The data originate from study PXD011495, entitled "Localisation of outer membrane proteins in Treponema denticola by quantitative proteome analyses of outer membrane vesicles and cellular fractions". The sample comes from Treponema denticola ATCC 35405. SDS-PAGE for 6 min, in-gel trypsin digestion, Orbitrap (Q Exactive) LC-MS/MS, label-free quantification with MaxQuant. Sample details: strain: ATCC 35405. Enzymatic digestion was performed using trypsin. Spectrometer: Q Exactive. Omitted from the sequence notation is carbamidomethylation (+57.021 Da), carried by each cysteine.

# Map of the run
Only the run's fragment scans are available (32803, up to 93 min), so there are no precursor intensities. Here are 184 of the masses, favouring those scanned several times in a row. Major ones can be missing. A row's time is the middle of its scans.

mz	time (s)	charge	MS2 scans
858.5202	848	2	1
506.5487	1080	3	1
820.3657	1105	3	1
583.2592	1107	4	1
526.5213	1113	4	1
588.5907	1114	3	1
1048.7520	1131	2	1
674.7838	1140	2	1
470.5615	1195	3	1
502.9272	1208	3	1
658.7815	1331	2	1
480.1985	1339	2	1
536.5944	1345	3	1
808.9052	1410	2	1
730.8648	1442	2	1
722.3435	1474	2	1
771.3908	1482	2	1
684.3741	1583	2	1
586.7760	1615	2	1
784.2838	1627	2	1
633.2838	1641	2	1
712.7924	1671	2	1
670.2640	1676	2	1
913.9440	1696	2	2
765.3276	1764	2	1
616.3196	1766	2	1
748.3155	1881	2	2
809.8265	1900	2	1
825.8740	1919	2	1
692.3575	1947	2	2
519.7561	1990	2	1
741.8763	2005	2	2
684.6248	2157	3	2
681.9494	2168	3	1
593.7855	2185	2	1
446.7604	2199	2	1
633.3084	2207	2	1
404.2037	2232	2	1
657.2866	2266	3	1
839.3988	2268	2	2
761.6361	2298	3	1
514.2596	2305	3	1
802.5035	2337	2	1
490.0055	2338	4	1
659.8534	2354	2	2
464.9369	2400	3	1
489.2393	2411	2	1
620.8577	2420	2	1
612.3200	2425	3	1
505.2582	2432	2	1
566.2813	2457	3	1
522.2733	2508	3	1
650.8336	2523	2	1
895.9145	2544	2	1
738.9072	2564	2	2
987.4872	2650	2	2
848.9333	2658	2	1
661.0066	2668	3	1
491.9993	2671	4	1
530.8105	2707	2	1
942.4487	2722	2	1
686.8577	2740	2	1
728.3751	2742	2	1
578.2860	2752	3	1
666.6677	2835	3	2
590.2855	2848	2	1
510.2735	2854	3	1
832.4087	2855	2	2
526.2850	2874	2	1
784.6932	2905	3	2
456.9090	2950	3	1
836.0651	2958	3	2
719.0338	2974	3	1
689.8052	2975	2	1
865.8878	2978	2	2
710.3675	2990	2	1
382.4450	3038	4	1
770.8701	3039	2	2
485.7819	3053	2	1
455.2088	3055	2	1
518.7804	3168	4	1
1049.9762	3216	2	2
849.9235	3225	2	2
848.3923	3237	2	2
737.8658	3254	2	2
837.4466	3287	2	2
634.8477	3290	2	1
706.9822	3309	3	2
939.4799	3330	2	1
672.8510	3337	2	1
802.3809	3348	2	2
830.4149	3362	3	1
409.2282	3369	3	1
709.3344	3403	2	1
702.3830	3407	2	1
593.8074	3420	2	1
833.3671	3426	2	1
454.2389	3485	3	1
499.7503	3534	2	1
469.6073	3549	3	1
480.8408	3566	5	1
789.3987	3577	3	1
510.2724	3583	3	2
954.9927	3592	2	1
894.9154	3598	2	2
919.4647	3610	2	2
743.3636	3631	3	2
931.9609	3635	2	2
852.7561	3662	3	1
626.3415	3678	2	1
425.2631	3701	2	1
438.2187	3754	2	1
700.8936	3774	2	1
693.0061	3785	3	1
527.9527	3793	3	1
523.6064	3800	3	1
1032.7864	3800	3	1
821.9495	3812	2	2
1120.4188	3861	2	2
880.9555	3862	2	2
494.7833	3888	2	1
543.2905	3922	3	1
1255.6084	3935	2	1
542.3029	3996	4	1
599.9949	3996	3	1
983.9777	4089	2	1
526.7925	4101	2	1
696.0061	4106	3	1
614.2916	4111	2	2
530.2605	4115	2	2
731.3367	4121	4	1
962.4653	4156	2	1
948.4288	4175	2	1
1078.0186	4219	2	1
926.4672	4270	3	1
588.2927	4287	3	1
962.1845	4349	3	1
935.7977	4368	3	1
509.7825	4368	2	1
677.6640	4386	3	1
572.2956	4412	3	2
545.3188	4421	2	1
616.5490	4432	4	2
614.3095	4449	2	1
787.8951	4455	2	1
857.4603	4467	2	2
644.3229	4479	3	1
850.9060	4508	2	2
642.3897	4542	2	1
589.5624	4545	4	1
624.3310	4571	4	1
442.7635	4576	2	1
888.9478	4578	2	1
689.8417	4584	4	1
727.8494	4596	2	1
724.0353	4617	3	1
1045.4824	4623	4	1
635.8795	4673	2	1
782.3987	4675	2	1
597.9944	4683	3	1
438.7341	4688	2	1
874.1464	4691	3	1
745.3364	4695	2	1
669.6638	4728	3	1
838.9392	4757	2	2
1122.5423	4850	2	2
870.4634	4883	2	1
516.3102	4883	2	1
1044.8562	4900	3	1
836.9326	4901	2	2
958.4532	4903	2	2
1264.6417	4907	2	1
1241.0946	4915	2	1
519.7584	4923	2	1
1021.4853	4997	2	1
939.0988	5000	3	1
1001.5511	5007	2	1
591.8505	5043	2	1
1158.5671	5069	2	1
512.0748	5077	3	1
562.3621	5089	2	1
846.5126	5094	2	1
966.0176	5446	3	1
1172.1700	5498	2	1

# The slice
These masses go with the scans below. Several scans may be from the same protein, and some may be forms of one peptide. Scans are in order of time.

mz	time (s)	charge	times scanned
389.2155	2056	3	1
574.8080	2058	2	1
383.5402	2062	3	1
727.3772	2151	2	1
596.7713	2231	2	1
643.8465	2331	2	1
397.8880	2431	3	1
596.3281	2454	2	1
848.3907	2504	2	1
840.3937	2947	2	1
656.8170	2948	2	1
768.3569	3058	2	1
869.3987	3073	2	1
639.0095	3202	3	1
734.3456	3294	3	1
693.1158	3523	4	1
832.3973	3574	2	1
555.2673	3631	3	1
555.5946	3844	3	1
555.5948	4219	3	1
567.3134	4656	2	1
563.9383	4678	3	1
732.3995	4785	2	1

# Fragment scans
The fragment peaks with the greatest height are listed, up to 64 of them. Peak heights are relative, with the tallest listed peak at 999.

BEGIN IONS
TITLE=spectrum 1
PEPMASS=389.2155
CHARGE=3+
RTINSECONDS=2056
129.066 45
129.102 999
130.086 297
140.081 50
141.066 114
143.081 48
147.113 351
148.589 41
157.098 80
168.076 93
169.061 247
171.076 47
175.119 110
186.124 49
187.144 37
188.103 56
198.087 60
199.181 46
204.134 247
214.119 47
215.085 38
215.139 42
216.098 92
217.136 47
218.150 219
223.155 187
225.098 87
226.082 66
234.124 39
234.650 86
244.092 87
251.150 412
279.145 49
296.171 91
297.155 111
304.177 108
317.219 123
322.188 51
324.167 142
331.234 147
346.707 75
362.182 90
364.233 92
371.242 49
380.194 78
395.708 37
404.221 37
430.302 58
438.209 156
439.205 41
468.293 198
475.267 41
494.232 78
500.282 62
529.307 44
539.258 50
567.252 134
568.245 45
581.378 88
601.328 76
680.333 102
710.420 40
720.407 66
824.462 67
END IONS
Top candidate: QGGVNELHLAK (0.99)
Protein: Flagellin (TDE_1475, Q73MN3)
Matched peaks: 129.102: y1-H2O, 130.086: y1-NH3, 147.113: y1, 168.076: b2-H2O, 169.061: b2-NH3, 214.119: int(GGV), 218.150: y2, 225.098: b3-H2O, 226.082: b3-NH3, 234.650: y4 2+, 322.188: int(HLA), 324.167: b4-H2O, 331.234: y3, 346.707: y6-H2O 2+, 362.182: int(ELH-H2O), 364.233: int(LHL), 380.194: int(ELH), 404.221: y7-NH3 2+, 438.209: b5-H2O, 468.293: y4, 494.232: int(NELH), 567.252: b6-H2O, 581.378: y5, 680.333: b7-H2O, 710.420: y6, 824.462: y7

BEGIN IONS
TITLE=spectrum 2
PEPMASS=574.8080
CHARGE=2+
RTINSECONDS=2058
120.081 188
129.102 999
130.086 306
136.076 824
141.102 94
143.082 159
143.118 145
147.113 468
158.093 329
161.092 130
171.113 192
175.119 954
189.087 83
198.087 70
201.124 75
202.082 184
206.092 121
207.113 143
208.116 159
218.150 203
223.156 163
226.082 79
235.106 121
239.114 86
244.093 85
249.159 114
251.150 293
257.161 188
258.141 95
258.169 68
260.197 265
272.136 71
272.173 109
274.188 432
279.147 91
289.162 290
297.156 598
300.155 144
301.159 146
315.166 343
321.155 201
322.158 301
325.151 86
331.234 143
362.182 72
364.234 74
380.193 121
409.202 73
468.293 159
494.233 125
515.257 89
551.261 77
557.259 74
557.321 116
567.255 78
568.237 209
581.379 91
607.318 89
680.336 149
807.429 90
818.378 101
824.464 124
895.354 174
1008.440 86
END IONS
Relative to scan 1, the neutral mass is about 17.02 Da lighter. Shared peaks include that scan's y1, y2, y3, y4, y5 and y7.
Top candidate: [Gln->pyro-Glu]-QGGVNELHLAK (0.99)
Protein: Flagellin (TDE_1475, Q73MN3)
Matched peaks: 129.102: y1-H2O, 130.086: y1-NH3, 147.113: y1, 198.087: a3, 201.124: y2-NH3, 218.150: y2, 226.082: b3, 297.156: a4, 325.151: b4, 331.234: y3, 468.293: y4, 568.237: b6, 581.379: y5, 807.429: y7-NH3, 818.378: b8, 824.464: y7

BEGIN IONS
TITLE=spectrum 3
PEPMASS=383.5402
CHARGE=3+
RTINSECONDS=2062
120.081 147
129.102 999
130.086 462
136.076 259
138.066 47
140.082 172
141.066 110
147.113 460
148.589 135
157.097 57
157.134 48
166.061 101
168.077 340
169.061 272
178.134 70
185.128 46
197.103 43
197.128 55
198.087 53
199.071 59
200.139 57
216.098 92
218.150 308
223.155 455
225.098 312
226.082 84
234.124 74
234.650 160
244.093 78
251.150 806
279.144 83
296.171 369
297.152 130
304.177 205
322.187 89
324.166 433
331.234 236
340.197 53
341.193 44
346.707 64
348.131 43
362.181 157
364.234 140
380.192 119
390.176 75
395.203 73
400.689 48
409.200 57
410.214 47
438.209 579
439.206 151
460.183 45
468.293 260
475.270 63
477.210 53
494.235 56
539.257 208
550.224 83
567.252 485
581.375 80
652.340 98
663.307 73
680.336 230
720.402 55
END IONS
The same neutral mass as scan 2, at another charge and at about the same time. The peaks in common include that scan's b3, y1, y2, y3, y4 and y5.
Top candidate: [Gln->pyro-Glu]-QGGVNELHLAK (0.99)
Protein: Flagellin (TDE_1475, Q73MN3)
Matched peaks: 129.102: y1-H2O, 130.086: y1-NH3, 141.066: a2, 147.113: y1, 169.061: b2, 198.087: a3, 200.139: y2-H2O, 218.150: y2, 226.082: b3, 234.650: y4 2+, 322.187: int(HLA), 331.234: y3, 346.707: y6-H2O 2+, 362.181: int(ELH-H2O), 364.234: int(LHL), 380.192: int(ELH), 400.689: b8-H2O 2+, 468.293: y4, 494.235: int(NELH), 550.224: b6-H2O, 581.375: y5, 663.307: b7-H2O

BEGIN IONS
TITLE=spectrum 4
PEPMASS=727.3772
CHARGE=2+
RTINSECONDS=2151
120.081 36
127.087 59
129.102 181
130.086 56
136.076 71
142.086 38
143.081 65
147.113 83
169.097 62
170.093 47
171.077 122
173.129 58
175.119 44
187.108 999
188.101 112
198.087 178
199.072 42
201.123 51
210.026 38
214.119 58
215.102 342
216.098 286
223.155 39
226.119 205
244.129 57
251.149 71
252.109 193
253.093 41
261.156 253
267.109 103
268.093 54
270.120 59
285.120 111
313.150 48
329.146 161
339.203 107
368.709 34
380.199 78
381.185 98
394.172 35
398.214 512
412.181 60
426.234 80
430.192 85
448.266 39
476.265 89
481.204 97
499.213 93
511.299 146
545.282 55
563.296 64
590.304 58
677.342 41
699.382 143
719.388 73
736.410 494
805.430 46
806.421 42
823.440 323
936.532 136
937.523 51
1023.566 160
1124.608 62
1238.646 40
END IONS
Top candidate: DVNTSLSPQIHNK with an M+1 precursor (0.99)
Protein: shikimate dehydrogenase (NADP(+)) (TDE_1640, Q73M69)
Matched peaks: 129.102: y1-H2O, 130.086: y1-NH3, 147.113: y1, 173.129: int(SL-CO), 187.108: a2, 198.087: int(NT-H2O), 201.123: int(SL), 214.119: int(VN), 215.102: b2, 216.098: int(NT), 223.155: int(IH-CO), 226.119: int(PQ), 244.129: y2-NH3, 251.149: int(IH), 252.109: int(HN), 261.156: y2, 313.150: int(SPQ), 329.146: b3, 339.203: int(PQI), 368.709: y6 2+, 381.185: y3-NH3, 398.214: y3, 412.181: b4-H2O, 426.234: int(LSPQ), 430.192: b4, 476.265: int(PQIH), 499.213: b5-H2O, 511.299: y4, 590.304: int(PQIHN), 719.388: y6-NH3, 736.410: y6, 805.430: y7-H2O, 806.421: y7-NH3, 823.440: y7, 936.532: y8, 1023.566: y9, 1124.608: y10, 1238.646: y11

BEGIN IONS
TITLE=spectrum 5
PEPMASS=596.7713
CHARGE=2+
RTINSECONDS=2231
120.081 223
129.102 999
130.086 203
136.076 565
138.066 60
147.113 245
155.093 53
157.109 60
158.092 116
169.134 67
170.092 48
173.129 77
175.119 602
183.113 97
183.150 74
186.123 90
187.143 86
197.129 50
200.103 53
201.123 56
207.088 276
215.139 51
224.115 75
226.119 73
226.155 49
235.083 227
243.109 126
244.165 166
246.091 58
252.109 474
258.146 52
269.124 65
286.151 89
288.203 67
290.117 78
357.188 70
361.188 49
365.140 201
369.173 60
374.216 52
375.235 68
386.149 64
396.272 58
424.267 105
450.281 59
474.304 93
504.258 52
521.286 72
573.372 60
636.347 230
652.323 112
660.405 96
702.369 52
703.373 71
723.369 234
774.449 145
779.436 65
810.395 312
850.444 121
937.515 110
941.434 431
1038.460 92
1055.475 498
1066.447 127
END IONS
Top candidate: HNMSAMFAQR (0.99)
Protein: Flagellin (TDE_1475, Q73MN3)
Matched peaks: 120.081: Imm-F, 157.109: y1-H2O, 158.092: y1-NH3, 175.119: y1, 200.103: int(AQ), 224.115: a2, 235.083: b2-NH3, 246.091: int(NM), 252.109: b2, 286.151: y2-NH3, 290.117: int(MSA), 357.188: y3-NH3, 365.140: b3-H2O, 374.216: y3, 504.258: y4-NH3, 521.286: y4, 652.323: y5, 723.369: y6, 810.395: y7, 941.434: y8, 1038.460: y9-NH3, 1055.475: y9

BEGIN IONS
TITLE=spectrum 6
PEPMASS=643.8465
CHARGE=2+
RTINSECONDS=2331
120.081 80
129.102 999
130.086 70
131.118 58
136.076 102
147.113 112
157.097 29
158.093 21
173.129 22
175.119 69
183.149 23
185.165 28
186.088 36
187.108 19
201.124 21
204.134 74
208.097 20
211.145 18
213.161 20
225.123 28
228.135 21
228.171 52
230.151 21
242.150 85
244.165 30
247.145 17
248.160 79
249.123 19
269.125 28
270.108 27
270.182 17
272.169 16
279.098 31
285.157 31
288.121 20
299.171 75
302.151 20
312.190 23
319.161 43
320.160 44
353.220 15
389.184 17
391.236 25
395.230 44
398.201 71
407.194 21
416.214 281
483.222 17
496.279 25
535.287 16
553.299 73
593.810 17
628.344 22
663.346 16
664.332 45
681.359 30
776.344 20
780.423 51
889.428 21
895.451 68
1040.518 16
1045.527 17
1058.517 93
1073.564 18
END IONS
Top candidate: VKYDVQGTFTK with an M+1 precursor (0.99)
Protein: BppU N-terminal domain-containing protein (TDE_1148, Q73NK4)
Matched peaks: 120.081: Imm-F, 129.102: y1-H2O, 130.086: y1-NH3, 136.076: Imm-Y, 147.113: y1, 211.145: b2-NH3, 228.171: b2, 230.151: y2-H2O, 248.160: y2, 285.157: int(VQG), 391.236: b3, 395.230: y3, 407.194: int(KYD), 496.279: y4, 535.287: y5-H2O, 553.299: y5, 593.810: y10 2+, 663.346: y6-H2O, 664.332: y6-NH3, 681.359: y6, 780.423: y7, 895.451: y8, 1040.518: y9-H2O, 1058.517: y9

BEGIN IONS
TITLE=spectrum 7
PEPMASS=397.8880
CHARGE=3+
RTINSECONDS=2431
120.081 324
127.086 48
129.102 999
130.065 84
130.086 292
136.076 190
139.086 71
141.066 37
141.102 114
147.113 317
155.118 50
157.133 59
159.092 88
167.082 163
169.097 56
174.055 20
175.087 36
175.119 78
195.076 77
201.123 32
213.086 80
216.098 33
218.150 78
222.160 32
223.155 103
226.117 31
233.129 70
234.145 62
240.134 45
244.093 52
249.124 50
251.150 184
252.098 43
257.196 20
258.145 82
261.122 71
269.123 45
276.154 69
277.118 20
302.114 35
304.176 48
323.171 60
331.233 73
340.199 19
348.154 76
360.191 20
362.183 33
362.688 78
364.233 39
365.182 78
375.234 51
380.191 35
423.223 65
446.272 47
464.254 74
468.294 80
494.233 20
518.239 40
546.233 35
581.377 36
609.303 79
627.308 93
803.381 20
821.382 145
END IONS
Compared with scan 1, the neutral mass is about 26.02 Da heavier. Shared peaks include that scan's y1, y2, y3, y4 and y5.
Top candidate: [Delta:H(2)C(2)]-QGGVNELHLAK (0.80)
Protein: Flagellin (TDE_1475, Q73MN3), if the peptide is right
Matched peaks: 127.086: a1, 129.102: y1-H2O, 130.086: y1-NH3, 147.113: y1, 195.076: b2-NH3, 201.123: y2-NH3, 218.150: y2, 252.098: b3-NH3, 269.123: b3, 331.233: y3, 468.294: y4, 581.377: y5

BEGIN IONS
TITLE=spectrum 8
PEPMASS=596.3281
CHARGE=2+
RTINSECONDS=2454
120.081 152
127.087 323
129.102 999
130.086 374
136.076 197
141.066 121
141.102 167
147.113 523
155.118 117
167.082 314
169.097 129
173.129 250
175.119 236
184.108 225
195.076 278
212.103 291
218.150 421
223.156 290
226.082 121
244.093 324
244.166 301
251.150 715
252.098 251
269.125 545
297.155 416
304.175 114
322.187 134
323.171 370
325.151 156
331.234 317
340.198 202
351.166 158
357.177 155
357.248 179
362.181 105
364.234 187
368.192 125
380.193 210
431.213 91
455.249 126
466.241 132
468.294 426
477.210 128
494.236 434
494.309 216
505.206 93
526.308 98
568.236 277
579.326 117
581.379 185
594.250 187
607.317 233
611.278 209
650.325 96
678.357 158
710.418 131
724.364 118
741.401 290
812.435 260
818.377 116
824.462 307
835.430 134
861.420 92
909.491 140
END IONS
Relative to scan 1, this peptide measures about 26.02 Da heavier. Shared peaks include scan 1's y1, y2, y3, y4, y5, y6 and y7.
Top candidate: [Delta:H(2)C(2)]-QGGVNELHLAK (0.85)
Protein: Flagellin (TDE_1475, Q73MN3)
Matched peaks: 127.087: a1, 129.102: y1-H2O, 130.086: y1-NH3, 147.113: y1, 184.108: a2, 195.076: b2-NH3, 212.103: b2, 218.150: y2, 252.098: b3-NH3, 269.125: b3, 322.187: int(HLA), 331.234: y3, 340.198: a4, 351.166: b4-NH3, 357.177: int(NEL), 362.181: int(ELH-H2O), 364.234: int(LHL), 368.192: b4, 380.193: int(ELH), 431.213: b8 2+, 468.294: y4, 494.236: int(NELH), 581.379: y5, 594.250: b6-NH3, 611.278: b6, 710.418: y6, 724.364: b7, 824.462: y7, 861.420: b8

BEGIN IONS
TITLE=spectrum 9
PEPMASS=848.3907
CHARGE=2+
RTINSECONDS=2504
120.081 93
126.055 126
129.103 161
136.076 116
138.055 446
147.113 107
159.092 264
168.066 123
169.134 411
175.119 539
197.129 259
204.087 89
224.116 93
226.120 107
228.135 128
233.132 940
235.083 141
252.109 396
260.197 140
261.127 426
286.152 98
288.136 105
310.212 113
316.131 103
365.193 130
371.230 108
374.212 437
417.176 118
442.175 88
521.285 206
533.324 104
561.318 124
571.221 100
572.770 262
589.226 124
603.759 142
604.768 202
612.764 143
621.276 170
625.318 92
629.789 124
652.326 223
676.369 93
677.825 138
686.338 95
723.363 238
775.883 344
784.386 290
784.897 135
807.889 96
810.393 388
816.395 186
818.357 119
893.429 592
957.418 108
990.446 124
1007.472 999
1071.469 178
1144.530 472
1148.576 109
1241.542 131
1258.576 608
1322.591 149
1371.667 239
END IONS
Relative to scan 5, the neutral mass is about 503.24 Da heavier. Shared peaks include scan 5's y1, y4, y5, y6 and y7.
Top candidate: M[Oxidation]IINHNM[Oxidation]SAMFAQR (0.99)
Protein: Flagellin (TDE_1475, Q73MN3)
Matched peaks: 120.081: Imm-F, 175.119: y1, 197.129: b2-CH4SO, 233.132: a2, 261.127: b2, 286.152: y2-NH3, 310.212: b3-CH4SO, 365.193: int(INH), 374.212: b3, 521.285: y4, 561.318: b5-CH4SO, 572.770: y10-CH4SO 2+, 604.768: y10 2+, 625.318: b5, 652.326: y5, 723.363: y6, 810.393: y7, 816.395: prec-CH4SO 2+, 893.429: y8-CH4SO, 957.418: y8, 1007.472: y9-CH4SO, 1071.469: y9, 1144.530: y10-CH4SO, 1258.576: y11-CH4SO, 1371.667: y12-CH4SO

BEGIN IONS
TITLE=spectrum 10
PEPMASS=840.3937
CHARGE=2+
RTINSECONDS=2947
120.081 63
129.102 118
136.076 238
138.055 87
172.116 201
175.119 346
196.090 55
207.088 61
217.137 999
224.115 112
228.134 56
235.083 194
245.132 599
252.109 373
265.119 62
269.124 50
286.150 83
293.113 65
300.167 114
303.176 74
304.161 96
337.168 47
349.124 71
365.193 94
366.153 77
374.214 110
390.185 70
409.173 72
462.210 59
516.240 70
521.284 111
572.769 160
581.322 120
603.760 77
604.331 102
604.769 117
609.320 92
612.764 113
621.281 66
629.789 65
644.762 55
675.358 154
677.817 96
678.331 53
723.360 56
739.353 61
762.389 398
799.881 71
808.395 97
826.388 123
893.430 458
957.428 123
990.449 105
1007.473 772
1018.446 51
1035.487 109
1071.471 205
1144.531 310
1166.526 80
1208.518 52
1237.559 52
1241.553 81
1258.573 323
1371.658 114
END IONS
Against scan 9, this peptide measures about 15.99 Da lighter. Recurring here: that scan's y1, y4, y8, y9 and y10 2+. Shifted by that mass: scan 9's b2 to 245.132, b5 to 609.320.
Top candidate: MIINHNMSAM[Oxidation]FAQR (0.98)
Protein: Flagellin (TDE_1475, Q73MN3)
Matched peaks: 120.081: Imm-F, 175.119: y1, 217.137: a2, 245.132: b2, 286.150: y2-NH3, 303.176: y2, 365.193: int(INH), 366.153: int(NHN), 374.214: y3, 462.210: b8-H2O 2+, 521.284: y4, 572.769: y10-CH4SO 2+, 581.322: a5, 604.769: y10 2+, 609.320: b5, 675.358: y6-CH4SO, 723.360: b6, 739.353: y6, 762.389: y7-CH4SO, 808.395: prec-CH4SO 2+, 826.388: y7, 893.430: y8-CH4SO, 957.428: y8, 1007.473: y9-CH4SO, 1071.471: y9, 1144.531: y10-CH4SO, 1208.518: y10, 1258.573: y11-CH4SO, 1371.658: y12-CH4SO

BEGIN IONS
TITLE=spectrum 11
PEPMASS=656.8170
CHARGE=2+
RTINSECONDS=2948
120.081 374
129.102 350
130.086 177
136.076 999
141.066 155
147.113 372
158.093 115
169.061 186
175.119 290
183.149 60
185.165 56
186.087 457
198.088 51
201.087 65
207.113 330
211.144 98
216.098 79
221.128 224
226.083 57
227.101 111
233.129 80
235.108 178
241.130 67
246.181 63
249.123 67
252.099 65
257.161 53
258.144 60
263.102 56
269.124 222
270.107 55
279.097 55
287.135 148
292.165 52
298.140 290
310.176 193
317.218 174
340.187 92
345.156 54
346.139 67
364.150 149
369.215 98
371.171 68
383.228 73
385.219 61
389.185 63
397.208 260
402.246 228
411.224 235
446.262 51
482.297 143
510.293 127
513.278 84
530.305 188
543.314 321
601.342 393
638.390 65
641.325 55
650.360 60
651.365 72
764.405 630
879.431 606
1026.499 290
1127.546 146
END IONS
Top candidate: ANTFDYAQGGLR (0.99)
Protein: Uncharacterized protein (TDE_0467, Q73QH6)
Matched peaks: 120.081: Imm-F, 136.076: Imm-Y, 158.093: a2, 169.061: b2-NH3, 175.119: y1, 186.087: b2, 198.088: int(NT-H2O), 207.113: int(YA-CO), 216.098: int(NT), 221.128: int(TF-CO), 235.108: int(YA), 249.123: int(TF), 263.102: int(FD), 269.124: b3-H2O, 270.107: b3-NH3, 279.097: int(DY), 287.135: b3, 346.139: int(TFD-H2O), 364.150: int(TFD), 385.219: y4-NH3, 402.246: y4, 513.278: y5-NH3, 530.305: y5, 601.342: y6, 764.405: y7, 879.431: y8, 1026.499: y9, 1127.546: y10

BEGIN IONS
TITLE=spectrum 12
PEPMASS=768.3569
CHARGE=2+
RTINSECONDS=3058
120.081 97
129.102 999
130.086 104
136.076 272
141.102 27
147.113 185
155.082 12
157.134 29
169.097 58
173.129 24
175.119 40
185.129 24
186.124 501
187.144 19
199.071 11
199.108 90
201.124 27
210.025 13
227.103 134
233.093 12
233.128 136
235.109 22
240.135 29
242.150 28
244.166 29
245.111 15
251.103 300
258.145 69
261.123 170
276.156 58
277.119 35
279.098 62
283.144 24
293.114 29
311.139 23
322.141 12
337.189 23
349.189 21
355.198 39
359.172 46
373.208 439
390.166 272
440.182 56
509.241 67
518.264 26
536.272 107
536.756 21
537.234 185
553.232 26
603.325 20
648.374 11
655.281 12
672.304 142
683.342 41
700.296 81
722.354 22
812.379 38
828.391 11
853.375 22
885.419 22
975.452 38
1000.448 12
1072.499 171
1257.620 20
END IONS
Top candidate: DYGKPYEFYPEK (0.99)
Protein: Uncharacterized protein (TDE_0467, Q73QH6)
Matched peaks: 120.081: Imm-F, 129.102: y1-H2O, 130.086: y1-NH3, 136.076: Imm-Y, 147.113: y1, 251.103: a2, 258.145: y2-H2O, 276.156: y2, 279.098: b2, 349.189: int(YGK), 355.198: y3-H2O, 373.208: y3, 390.166: int(PYE), 440.182: int(YEF), 518.264: y4-H2O, 536.272: y4, 536.756: y8 2+, 537.234: int(PYEF), 683.342: y5, 700.296: int(PYEFY), 812.379: y6, 853.375: b7, 975.452: y7, 1000.448: b8, 1072.499: y8, 1257.620: y10

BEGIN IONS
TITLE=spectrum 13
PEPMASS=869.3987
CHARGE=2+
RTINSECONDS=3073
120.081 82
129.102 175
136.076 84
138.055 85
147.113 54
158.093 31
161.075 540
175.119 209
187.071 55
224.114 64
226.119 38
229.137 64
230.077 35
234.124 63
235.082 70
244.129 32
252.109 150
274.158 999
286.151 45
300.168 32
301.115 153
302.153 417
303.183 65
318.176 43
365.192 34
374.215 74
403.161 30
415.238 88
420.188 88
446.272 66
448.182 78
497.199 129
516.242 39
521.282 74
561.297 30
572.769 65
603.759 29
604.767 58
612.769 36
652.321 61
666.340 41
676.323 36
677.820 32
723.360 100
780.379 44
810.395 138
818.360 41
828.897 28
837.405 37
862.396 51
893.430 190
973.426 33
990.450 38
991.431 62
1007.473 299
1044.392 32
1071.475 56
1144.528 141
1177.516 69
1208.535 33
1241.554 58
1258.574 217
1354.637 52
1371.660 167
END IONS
Against scan 9, this peptide measures about 42.02 Da heavier. Recurring here: scan 9's y1, y4, y5, y6, y7, y9 and y10 2+.
Top candidate: [Acetyl]-M[Oxidation]IINHNM[Oxidation]SAMFAQR (0.99)
Protein: Flagellin (TDE_1475, Q73MN3)
Matched peaks: 120.081: Imm-F, 158.093: y1-NH3, 175.119: y1, 286.151: y2-NH3, 303.183: y2, 374.215: y3, 521.282: y4, 572.769: y10-CH4SO 2+, 604.767: y10 2+, 652.321: y5, 723.360: y6, 810.395: y7, 893.430: y8-CH4SO, 1007.473: y9-CH4SO, 1071.475: y9, 1144.528: y10-CH4SO, 1208.535: y10, 1258.574: y11-CH4SO, 1371.660: y12-CH4SO

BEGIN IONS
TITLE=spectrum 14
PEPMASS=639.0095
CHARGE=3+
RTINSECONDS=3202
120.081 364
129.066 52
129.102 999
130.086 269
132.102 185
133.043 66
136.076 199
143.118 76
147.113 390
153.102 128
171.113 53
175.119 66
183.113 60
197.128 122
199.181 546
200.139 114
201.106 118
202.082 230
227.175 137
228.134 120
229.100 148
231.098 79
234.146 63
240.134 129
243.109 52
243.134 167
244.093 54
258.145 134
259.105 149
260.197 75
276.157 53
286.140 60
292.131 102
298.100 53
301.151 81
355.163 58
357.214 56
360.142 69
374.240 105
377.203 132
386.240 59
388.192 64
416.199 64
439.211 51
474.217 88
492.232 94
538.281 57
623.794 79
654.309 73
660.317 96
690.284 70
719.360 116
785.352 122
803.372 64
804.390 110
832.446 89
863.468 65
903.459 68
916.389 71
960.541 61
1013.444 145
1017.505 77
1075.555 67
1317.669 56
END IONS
Top candidate: LLNSGINQDKLNLDTEK (0.99)
Protein: Uncharacterized protein (TDE_0467, Q73QH6)
Matched peaks: 129.102: y1-H2O, 130.086: y1-NH3, 147.113: y1, 199.181: a2, 227.175: b2, 258.145: y2-H2O, 259.105: int(NSG), 276.157: y2, 357.214: int(DKL), 377.203: y3, 474.217: y4-H2O, 492.232: y4, 538.281: y9 2+, 719.360: y6, 832.446: y7, 960.541: y8, 1075.555: y9, 1317.669: y11
Looks chimeric with: KGDIFNEVNIK/2 at m/z 638.85, with 260.197: y2, 301.151: b3, 374.240: y3, 804.390: b7, 863.468: y7, 903.459: b8, 1017.505: b9

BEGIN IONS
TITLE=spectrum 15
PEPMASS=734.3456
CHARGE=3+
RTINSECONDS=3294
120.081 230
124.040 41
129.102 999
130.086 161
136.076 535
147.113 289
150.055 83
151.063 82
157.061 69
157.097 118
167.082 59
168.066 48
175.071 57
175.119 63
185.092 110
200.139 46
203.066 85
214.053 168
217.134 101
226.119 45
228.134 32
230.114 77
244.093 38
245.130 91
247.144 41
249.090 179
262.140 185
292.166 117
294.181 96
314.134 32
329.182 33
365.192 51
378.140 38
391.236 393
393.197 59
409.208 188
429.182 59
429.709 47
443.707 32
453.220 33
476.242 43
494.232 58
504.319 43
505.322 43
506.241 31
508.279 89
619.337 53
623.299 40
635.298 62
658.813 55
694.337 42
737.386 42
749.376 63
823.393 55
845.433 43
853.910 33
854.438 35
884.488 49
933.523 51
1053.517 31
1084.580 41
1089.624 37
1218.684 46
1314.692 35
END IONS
Top candidate: SDYKPSAHTEAEFTQVFDK with an M+1 precursor (0.90)
Protein: Uncharacterized protein (TDE_0467, Q73QH6)
Matched peaks: 120.081: Imm-F, 129.102: y1-H2O, 130.086: y1-NH3, 136.076: Imm-Y, 147.113: y1, 175.071: a2, 203.066: b2, 262.140: y2, 329.182: int(TQV), 409.208: y3, 443.707: b8 2+, 494.232: int(PSAHT), 508.279: y4, 737.386: y6, 853.910: y15 2+

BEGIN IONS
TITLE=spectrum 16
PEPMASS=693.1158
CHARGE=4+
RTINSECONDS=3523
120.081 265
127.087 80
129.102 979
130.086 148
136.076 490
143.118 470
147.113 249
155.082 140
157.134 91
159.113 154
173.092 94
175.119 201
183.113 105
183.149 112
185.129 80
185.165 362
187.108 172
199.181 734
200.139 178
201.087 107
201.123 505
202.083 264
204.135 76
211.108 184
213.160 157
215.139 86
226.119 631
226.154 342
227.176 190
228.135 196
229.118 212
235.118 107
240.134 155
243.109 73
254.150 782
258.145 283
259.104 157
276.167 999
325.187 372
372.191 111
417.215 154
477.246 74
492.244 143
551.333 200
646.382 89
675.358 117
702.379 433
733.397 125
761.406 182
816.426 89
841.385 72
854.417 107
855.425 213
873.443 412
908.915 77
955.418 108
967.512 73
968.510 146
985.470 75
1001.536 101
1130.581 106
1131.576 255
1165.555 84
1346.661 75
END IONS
Against scan 14, this peptide measures about 854.43 Da heavier. Recurring here: scan 14's b2. Moved by the same mass: that scan's y1 to 1001.536 (y9 here), y2 to 1130.581 (y10 here), y4 to 1346.661 (y12 here).
Top candidate: LLNSGINQDKLNLDTEKGNPITDTR (0.90)
Protein: Uncharacterized protein (TDE_0467, Q73QH6)
Matched peaks: 175.119: y1, 199.181: a2, 227.176: b2, 240.134: int(SGI-H2O), 258.145: int(SGI), 259.104: int(NSG), 276.167: y2, 325.187: int(NPI), 372.191: int(QDK), 492.244: y4, 702.379: y6, 761.406: b14-NH3 2+, 816.426: y7, 855.425: y8-H2O, 873.443: y8, 968.510: b18-H2O 2+, 1001.536: y9, 1130.581: y10, 1346.661: y12

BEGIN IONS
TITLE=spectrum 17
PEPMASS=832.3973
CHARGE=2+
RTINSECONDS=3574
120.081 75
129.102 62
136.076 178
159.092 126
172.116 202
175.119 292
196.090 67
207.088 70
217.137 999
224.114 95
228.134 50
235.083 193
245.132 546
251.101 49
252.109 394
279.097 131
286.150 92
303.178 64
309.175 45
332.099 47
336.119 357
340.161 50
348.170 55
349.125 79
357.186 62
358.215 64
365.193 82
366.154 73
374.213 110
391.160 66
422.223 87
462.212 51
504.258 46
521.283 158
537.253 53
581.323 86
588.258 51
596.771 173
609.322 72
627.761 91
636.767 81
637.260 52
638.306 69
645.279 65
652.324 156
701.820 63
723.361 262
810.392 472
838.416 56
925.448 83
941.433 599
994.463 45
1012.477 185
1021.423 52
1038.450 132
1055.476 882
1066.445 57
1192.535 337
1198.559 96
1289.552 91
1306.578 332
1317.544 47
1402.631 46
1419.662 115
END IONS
Compared with scan 10, the neutral mass is about 15.99 Da lighter. Recurring here: that scan's b2, b5, b6, y1, y2, y3 and y4. Moved by the same mass, divided by the ion's charge: scan 10's y7 to 810.392, y9 to 1055.476, y10 to 1192.535, y10 2+ to 596.771.
Top candidate: MIINHNMSAMFAQR (0.99)
Protein: Flagellin (TDE_1475, Q73MN3)
Matched peaks: 120.081: Imm-F, 175.119: y1, 217.137: a2, 224.114: int(NH-CO), 228.134: int(IN), 245.132: b2, 252.109: int(NH), 286.150: y2-NH3, 303.178: y2, 357.186: y3-NH3, 358.215: b3, 365.193: int(INH), 366.154: int(NHN), 374.213: y3, 462.212: b8-H2O 2+, 504.258: y4-NH3, 521.283: y4, 581.323: a5, 588.258: y10-NH3 2+, 596.771: y10 2+, 609.322: b5, 645.279: y11-NH3 2+, 652.324: y5, 701.820: y12-NH3 2+, 723.361: b6, 810.392: y7, 941.433: b8, 994.463: b9-H2O, 1012.477: b9, 1038.450: y9-NH3, 1055.476: y9, 1192.535: y10, 1289.552: y11-NH3, 1306.578: y11, 1402.631: y12-NH3, 1419.662: y12
Looks chimeric with: YDGMWSSSLTDSTSK/2 at m/z 832.86, with 279.097: b2, 336.119: b3, 422.223: y4, 537.253: y5, 838.416: y8, 925.448: y9, 1198.559: y11

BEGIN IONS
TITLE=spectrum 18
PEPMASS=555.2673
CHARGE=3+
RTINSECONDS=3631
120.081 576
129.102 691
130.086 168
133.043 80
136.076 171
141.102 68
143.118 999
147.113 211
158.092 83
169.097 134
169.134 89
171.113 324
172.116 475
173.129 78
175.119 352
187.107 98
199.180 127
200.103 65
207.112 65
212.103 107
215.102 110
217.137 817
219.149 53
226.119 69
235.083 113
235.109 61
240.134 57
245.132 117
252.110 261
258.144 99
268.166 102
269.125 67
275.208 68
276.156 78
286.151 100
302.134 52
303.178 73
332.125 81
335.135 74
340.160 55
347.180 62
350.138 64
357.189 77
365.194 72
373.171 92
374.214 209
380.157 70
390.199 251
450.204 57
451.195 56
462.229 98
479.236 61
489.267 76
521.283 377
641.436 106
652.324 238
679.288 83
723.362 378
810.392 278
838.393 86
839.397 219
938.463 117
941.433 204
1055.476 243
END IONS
The same neutral mass as scan 17, at another charge. The peaks in common include that scan's b8, y1, y2, y3, y4, y5, y7 and y9.
Top candidate: MIINHNMSAMFAQR (0.99)
Protein: Flagellin (TDE_1475, Q73MN3)
Matched peaks: 120.081: Imm-F, 158.092: y1-NH3, 175.119: y1, 217.137: a2, 245.132: b2, 286.151: y2-NH3, 303.178: y2, 357.189: y3-NH3, 365.194: int(INH), 374.214: y3, 479.236: int(INHN), 521.283: y4, 652.324: y5, 723.362: b6, 810.392: y7, 941.433: b8, 1055.476: y9

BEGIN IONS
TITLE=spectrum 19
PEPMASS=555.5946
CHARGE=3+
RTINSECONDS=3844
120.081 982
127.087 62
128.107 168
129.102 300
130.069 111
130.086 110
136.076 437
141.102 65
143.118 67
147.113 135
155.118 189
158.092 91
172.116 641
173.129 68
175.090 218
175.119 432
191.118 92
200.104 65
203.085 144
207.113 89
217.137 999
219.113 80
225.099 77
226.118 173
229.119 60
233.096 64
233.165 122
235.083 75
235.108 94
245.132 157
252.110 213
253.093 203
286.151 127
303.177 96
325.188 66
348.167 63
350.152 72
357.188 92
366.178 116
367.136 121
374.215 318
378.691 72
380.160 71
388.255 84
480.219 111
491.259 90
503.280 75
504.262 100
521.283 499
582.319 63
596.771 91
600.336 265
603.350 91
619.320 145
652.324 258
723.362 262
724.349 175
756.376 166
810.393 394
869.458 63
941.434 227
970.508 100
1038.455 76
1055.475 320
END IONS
Relative to scan 18, the neutral mass is about 0.98 Da heavier. Recurring here: that scan's b2, y1, y2, y3, y4, y5, y7 and y9. Moved by the same mass: that scan's b6 to 724.349.
Top candidate: MIIN[Deamidated]HNMSAMFAQR (0.95)
Protein: Flagellin (TDE_1475, Q73MN3)
Matched peaks: 120.081: Imm-F, 158.092: y1-NH3, 175.090: int(AM-CO), 175.119: y1, 191.118: int(FA-CO), 200.104: int(AQ), 203.085: int(AM), 217.137: a2, 219.113: int(FA), 225.099: int(N[Deamidated]H-CO), 229.119: int(IN[Deamidated]), 245.132: b2, 252.110: int(HN), 253.093: int(N[Deamidated]H), 286.151: y2-NH3, 303.177: y2, 350.152: int(AMF), 357.188: y3-NH3, 366.178: int(IN[Deamidated]H), 367.136: int(N[Deamidated]HN), 374.215: y3, 480.219: int(IN[Deamidated]HN), 521.283: y4, 596.771: y10 2+, 652.324: y5, 723.362: y6, 724.349: b6, 810.393: y7, 941.434: y8, 1038.455: y9-NH3, 1055.475: y9

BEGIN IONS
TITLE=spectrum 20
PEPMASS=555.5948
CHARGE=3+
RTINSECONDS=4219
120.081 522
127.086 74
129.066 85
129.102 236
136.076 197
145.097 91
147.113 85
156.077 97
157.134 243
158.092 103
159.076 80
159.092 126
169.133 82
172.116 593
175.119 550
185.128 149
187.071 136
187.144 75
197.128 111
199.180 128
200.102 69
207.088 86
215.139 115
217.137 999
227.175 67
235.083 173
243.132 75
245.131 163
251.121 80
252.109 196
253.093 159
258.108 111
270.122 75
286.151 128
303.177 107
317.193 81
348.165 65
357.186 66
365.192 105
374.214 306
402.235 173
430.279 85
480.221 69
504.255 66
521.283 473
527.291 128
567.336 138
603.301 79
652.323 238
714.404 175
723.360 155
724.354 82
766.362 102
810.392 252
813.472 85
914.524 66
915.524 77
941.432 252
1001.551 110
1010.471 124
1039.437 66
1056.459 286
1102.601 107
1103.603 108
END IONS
The same precursor as scan 19, but 6 min later. A modification may sit on another residue here, which would move the fragments between the two sites. Recurring here: scan 19's y1, y2, y3, y4, y5, y6, y7 and y8.
Top candidate: MIINHN[Deamidated]MSAMFAQR (0.95)
Protein: Flagellin (TDE_1475, Q73MN3)
Matched peaks: 120.081: Imm-F, 158.092: y1-NH3, 159.076: int(SA), 175.119: y1, 199.180: int(II-CO), 200.102: int(AQ), 217.137: a2, 227.175: int(II), 245.131: b2, 252.109: int(NH), 253.093: int(HN[Deamidated]), 286.151: y2-NH3, 303.177: y2, 357.186: y3-NH3, 365.192: int(INH), 374.214: y3, 480.221: int(INHN[Deamidated]), 504.255: y4-NH3, 521.283: y4, 652.323: y5, 723.360: y6, 810.392: y7, 941.432: y8, 1039.437: y9-NH3, 1056.459: y9

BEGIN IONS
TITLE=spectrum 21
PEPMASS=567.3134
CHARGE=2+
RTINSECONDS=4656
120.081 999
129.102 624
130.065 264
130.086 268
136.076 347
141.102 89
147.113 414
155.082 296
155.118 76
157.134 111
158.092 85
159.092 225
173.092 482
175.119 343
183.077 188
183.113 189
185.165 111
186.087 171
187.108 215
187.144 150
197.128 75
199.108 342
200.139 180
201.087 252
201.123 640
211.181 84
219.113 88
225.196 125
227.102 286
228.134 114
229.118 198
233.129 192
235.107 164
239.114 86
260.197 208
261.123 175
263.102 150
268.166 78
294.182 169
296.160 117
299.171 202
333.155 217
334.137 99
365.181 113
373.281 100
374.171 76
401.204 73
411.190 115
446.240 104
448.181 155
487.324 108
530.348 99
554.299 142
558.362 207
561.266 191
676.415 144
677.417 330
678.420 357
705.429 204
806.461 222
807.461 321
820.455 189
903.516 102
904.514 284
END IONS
Top candidate: EALDFANLLK (0.99)
Protein: shikimate dehydrogenase (NADP(+)) (TDE_1640, Q73M69)
Matched peaks: 120.081: Imm-F, 129.102: y1-H2O, 130.086: y1-NH3, 147.113: y1, 173.092: a2, 183.077: b2-H2O, 201.087: b2, 260.197: y2, 296.160: b3-H2O, 299.171: int(ANL), 333.155: int(FAN), 334.137: int(DFA), 373.281: y3, 411.190: b4-H2O, 446.240: int(FANL), 448.181: int(DFAN), 487.324: y4, 558.362: y5, 705.429: y6, 820.455: y7

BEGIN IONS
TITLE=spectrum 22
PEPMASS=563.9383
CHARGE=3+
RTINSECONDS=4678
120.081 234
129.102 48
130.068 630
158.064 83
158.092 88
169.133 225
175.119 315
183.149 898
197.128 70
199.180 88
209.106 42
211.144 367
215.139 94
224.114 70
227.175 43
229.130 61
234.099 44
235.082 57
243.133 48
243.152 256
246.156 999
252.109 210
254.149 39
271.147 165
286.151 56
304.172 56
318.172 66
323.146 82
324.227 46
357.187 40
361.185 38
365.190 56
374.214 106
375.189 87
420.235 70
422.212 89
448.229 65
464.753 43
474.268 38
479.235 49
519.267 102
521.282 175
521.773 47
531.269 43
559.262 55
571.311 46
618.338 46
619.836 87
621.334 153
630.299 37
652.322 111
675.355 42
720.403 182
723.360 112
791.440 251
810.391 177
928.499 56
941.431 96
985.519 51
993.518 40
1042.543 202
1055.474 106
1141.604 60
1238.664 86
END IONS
Compared with scan 18, this peptide measures about 26.01 Da heavier. Shared peaks include that scan's y1, y3, y4, y5, y7 and y9. Moved by the same mass: that scan's b2 to 271.147.
Top candidate: [Delta:H(2)C(2)]-MIINHNMSAMFAQR (0.90)
Protein: Flagellin (TDE_1475, Q73MN3)
Matched peaks: 120.081: Imm-F, 130.068: a1, 158.064: b1, 158.092: y1-NH3, 175.119: y1, 243.152: a2, 271.147: b2, 286.151: y2-NH3, 318.172: b5 2+, 357.187: y3-NH3, 365.190: int(INH), 374.214: y3, 375.189: b6 2+, 479.235: int(INHN), 521.282: y4, 652.322: y5, 723.360: y6, 810.391: y7, 941.431: y8, 1055.474: y9

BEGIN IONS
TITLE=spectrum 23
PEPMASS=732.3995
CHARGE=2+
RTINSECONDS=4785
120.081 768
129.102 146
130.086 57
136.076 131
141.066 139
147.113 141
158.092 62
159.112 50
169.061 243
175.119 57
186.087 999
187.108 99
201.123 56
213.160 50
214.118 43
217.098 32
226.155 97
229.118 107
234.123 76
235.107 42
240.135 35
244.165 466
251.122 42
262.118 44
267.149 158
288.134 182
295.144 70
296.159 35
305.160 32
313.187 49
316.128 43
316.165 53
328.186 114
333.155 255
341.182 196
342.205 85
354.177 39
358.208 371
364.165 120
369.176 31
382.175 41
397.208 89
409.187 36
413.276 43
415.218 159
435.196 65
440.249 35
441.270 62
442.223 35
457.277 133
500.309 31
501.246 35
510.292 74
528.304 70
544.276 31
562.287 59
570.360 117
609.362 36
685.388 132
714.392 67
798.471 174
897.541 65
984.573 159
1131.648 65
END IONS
Top candidate: ANFFSVLDIVNPK (0.99)
Protein: Uncharacterized protein (TDE_0467, Q73QH6)
Matched peaks: 120.081: Imm-F, 129.102: y1-H2O, 130.086: y1-NH3, 147.113: y1, 158.092: a2, 159.112: int(SV-CO), 169.061: b2-NH3, 186.087: b2, 187.108: int(SV), 201.123: int(LD-CO), 213.160: int(VL), 214.118: int(VN), 217.098: int(FS-H2O), 226.155: y2-H2O, 229.118: int(LD), 234.123: int(NF-CO), 235.107: int(FS), 244.165: y2, 262.118: int(NF), 267.149: int(FF-CO), 295.144: int(FF), 305.160: a3, 316.128: b3-NH3, 328.186: int(VLD), 333.155: b3, 341.182: y3-NH3, 342.205: int(LDI), 358.208: y3, 364.165: int(FFS-H2O), 382.175: int(FFS), 409.187: int(NFF), 415.218: int(SVLD), 440.249: y4-NH3, 441.270: int(VLDI), 457.277: y4, 570.360: y5, 685.388: y6, 798.471: y7, 897.541: y8, 984.573: y9, 1131.648: y10

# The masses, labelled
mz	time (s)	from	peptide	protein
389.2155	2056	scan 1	QGGVNELHLAK	Flagellin (Q73MN3)
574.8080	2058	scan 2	[Gln->pyro-Glu]-QGGVNELHLAK	Flagellin (Q73MN3)
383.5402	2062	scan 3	[Gln->pyro-Glu]-QGGVNELHLAK	Flagellin (Q73MN3)
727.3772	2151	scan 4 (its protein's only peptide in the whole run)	DVNTSLSPQIHNK with an M+1 precursor	shikimate dehydrogenase (NADP(+)) (Q73M69) (rests on one peptide)
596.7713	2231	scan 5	HNMSAMFAQR	Flagellin (Q73MN3)
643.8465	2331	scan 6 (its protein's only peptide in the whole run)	VKYDVQGTFTK with an M+1 precursor	BppU N-terminal domain-containing protein (Q73NK4) (rests on one peptide)
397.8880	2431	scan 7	[Delta:H(2)C(2)]-QGGVNELHLAK (uncertain)	Flagellin (Q73MN3), if the peptide is right
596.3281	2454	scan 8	[Delta:H(2)C(2)]-QGGVNELHLAK	Flagellin (Q73MN3)
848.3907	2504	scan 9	M[Oxidation]IINHNM[Oxidation]SAMFAQR	Flagellin (Q73MN3)
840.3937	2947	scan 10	MIINHNMSAM[Oxidation]FAQR	Flagellin (Q73MN3)
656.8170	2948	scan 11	ANTFDYAQGGLR	Uncharacterized protein (Q73QH6)
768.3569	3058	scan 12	DYGKPYEFYPEK	Uncharacterized protein (Q73QH6)
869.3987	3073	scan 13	[Acetyl]-M[Oxidation]IINHNM[Oxidation]SAMFAQR	Flagellin (Q73MN3)
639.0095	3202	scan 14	LLNSGINQDKLNLDTEK	Uncharacterized protein (Q73QH6)
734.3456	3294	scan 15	SDYKPSAHTEAEFTQVFDK with an M+1 precursor	Uncharacterized protein (Q73QH6)
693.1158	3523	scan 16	LLNSGINQDKLNLDTEKGNPITDTR	Uncharacterized protein (Q73QH6)
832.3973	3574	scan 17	MIINHNMSAMFAQR	Flagellin (Q73MN3)
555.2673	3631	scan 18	MIINHNMSAMFAQR	Flagellin (Q73MN3)
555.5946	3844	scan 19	MIIN[Deamidated]HNMSAMFAQR	Flagellin (Q73MN3)
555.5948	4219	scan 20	MIINHN[Deamidated]MSAMFAQR	Flagellin (Q73MN3)
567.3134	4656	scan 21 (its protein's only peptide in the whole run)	EALDFANLLK	shikimate dehydrogenase (NADP(+)) (Q73M69) (rests on one peptide)
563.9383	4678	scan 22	[Delta:H(2)C(2)]-MIINHNMSAMFAQR	Flagellin (Q73MN3)
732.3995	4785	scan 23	ANFFSVLDIVNPK	Uncharacterized protein (Q73QH6)

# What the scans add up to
- Scans 1, 2, 3, 5, 8, 9, 10, 13, 17, 18, 19, 20 and 22: 3 peptides of Flagellin (TDE_1475, Q73MN3). These scans cover residues 1-25 of its 285 residues. Scan 7 may belong here too.
- Scans 4 and 21: 2 peptides of shikimate dehydrogenase (NADP(+)) (TDE_1640, Q73M69). These scans cover residues 245-257 and 278-287 of its 493 residues.
- Scans 11, 12, 14, 15, 16 and 23: 6 peptides of Uncharacterized protein (TDE_0467, Q73QH6). These scans cover residues 145-169, 244-255, 282-300 and 374-398 of its 474 residues.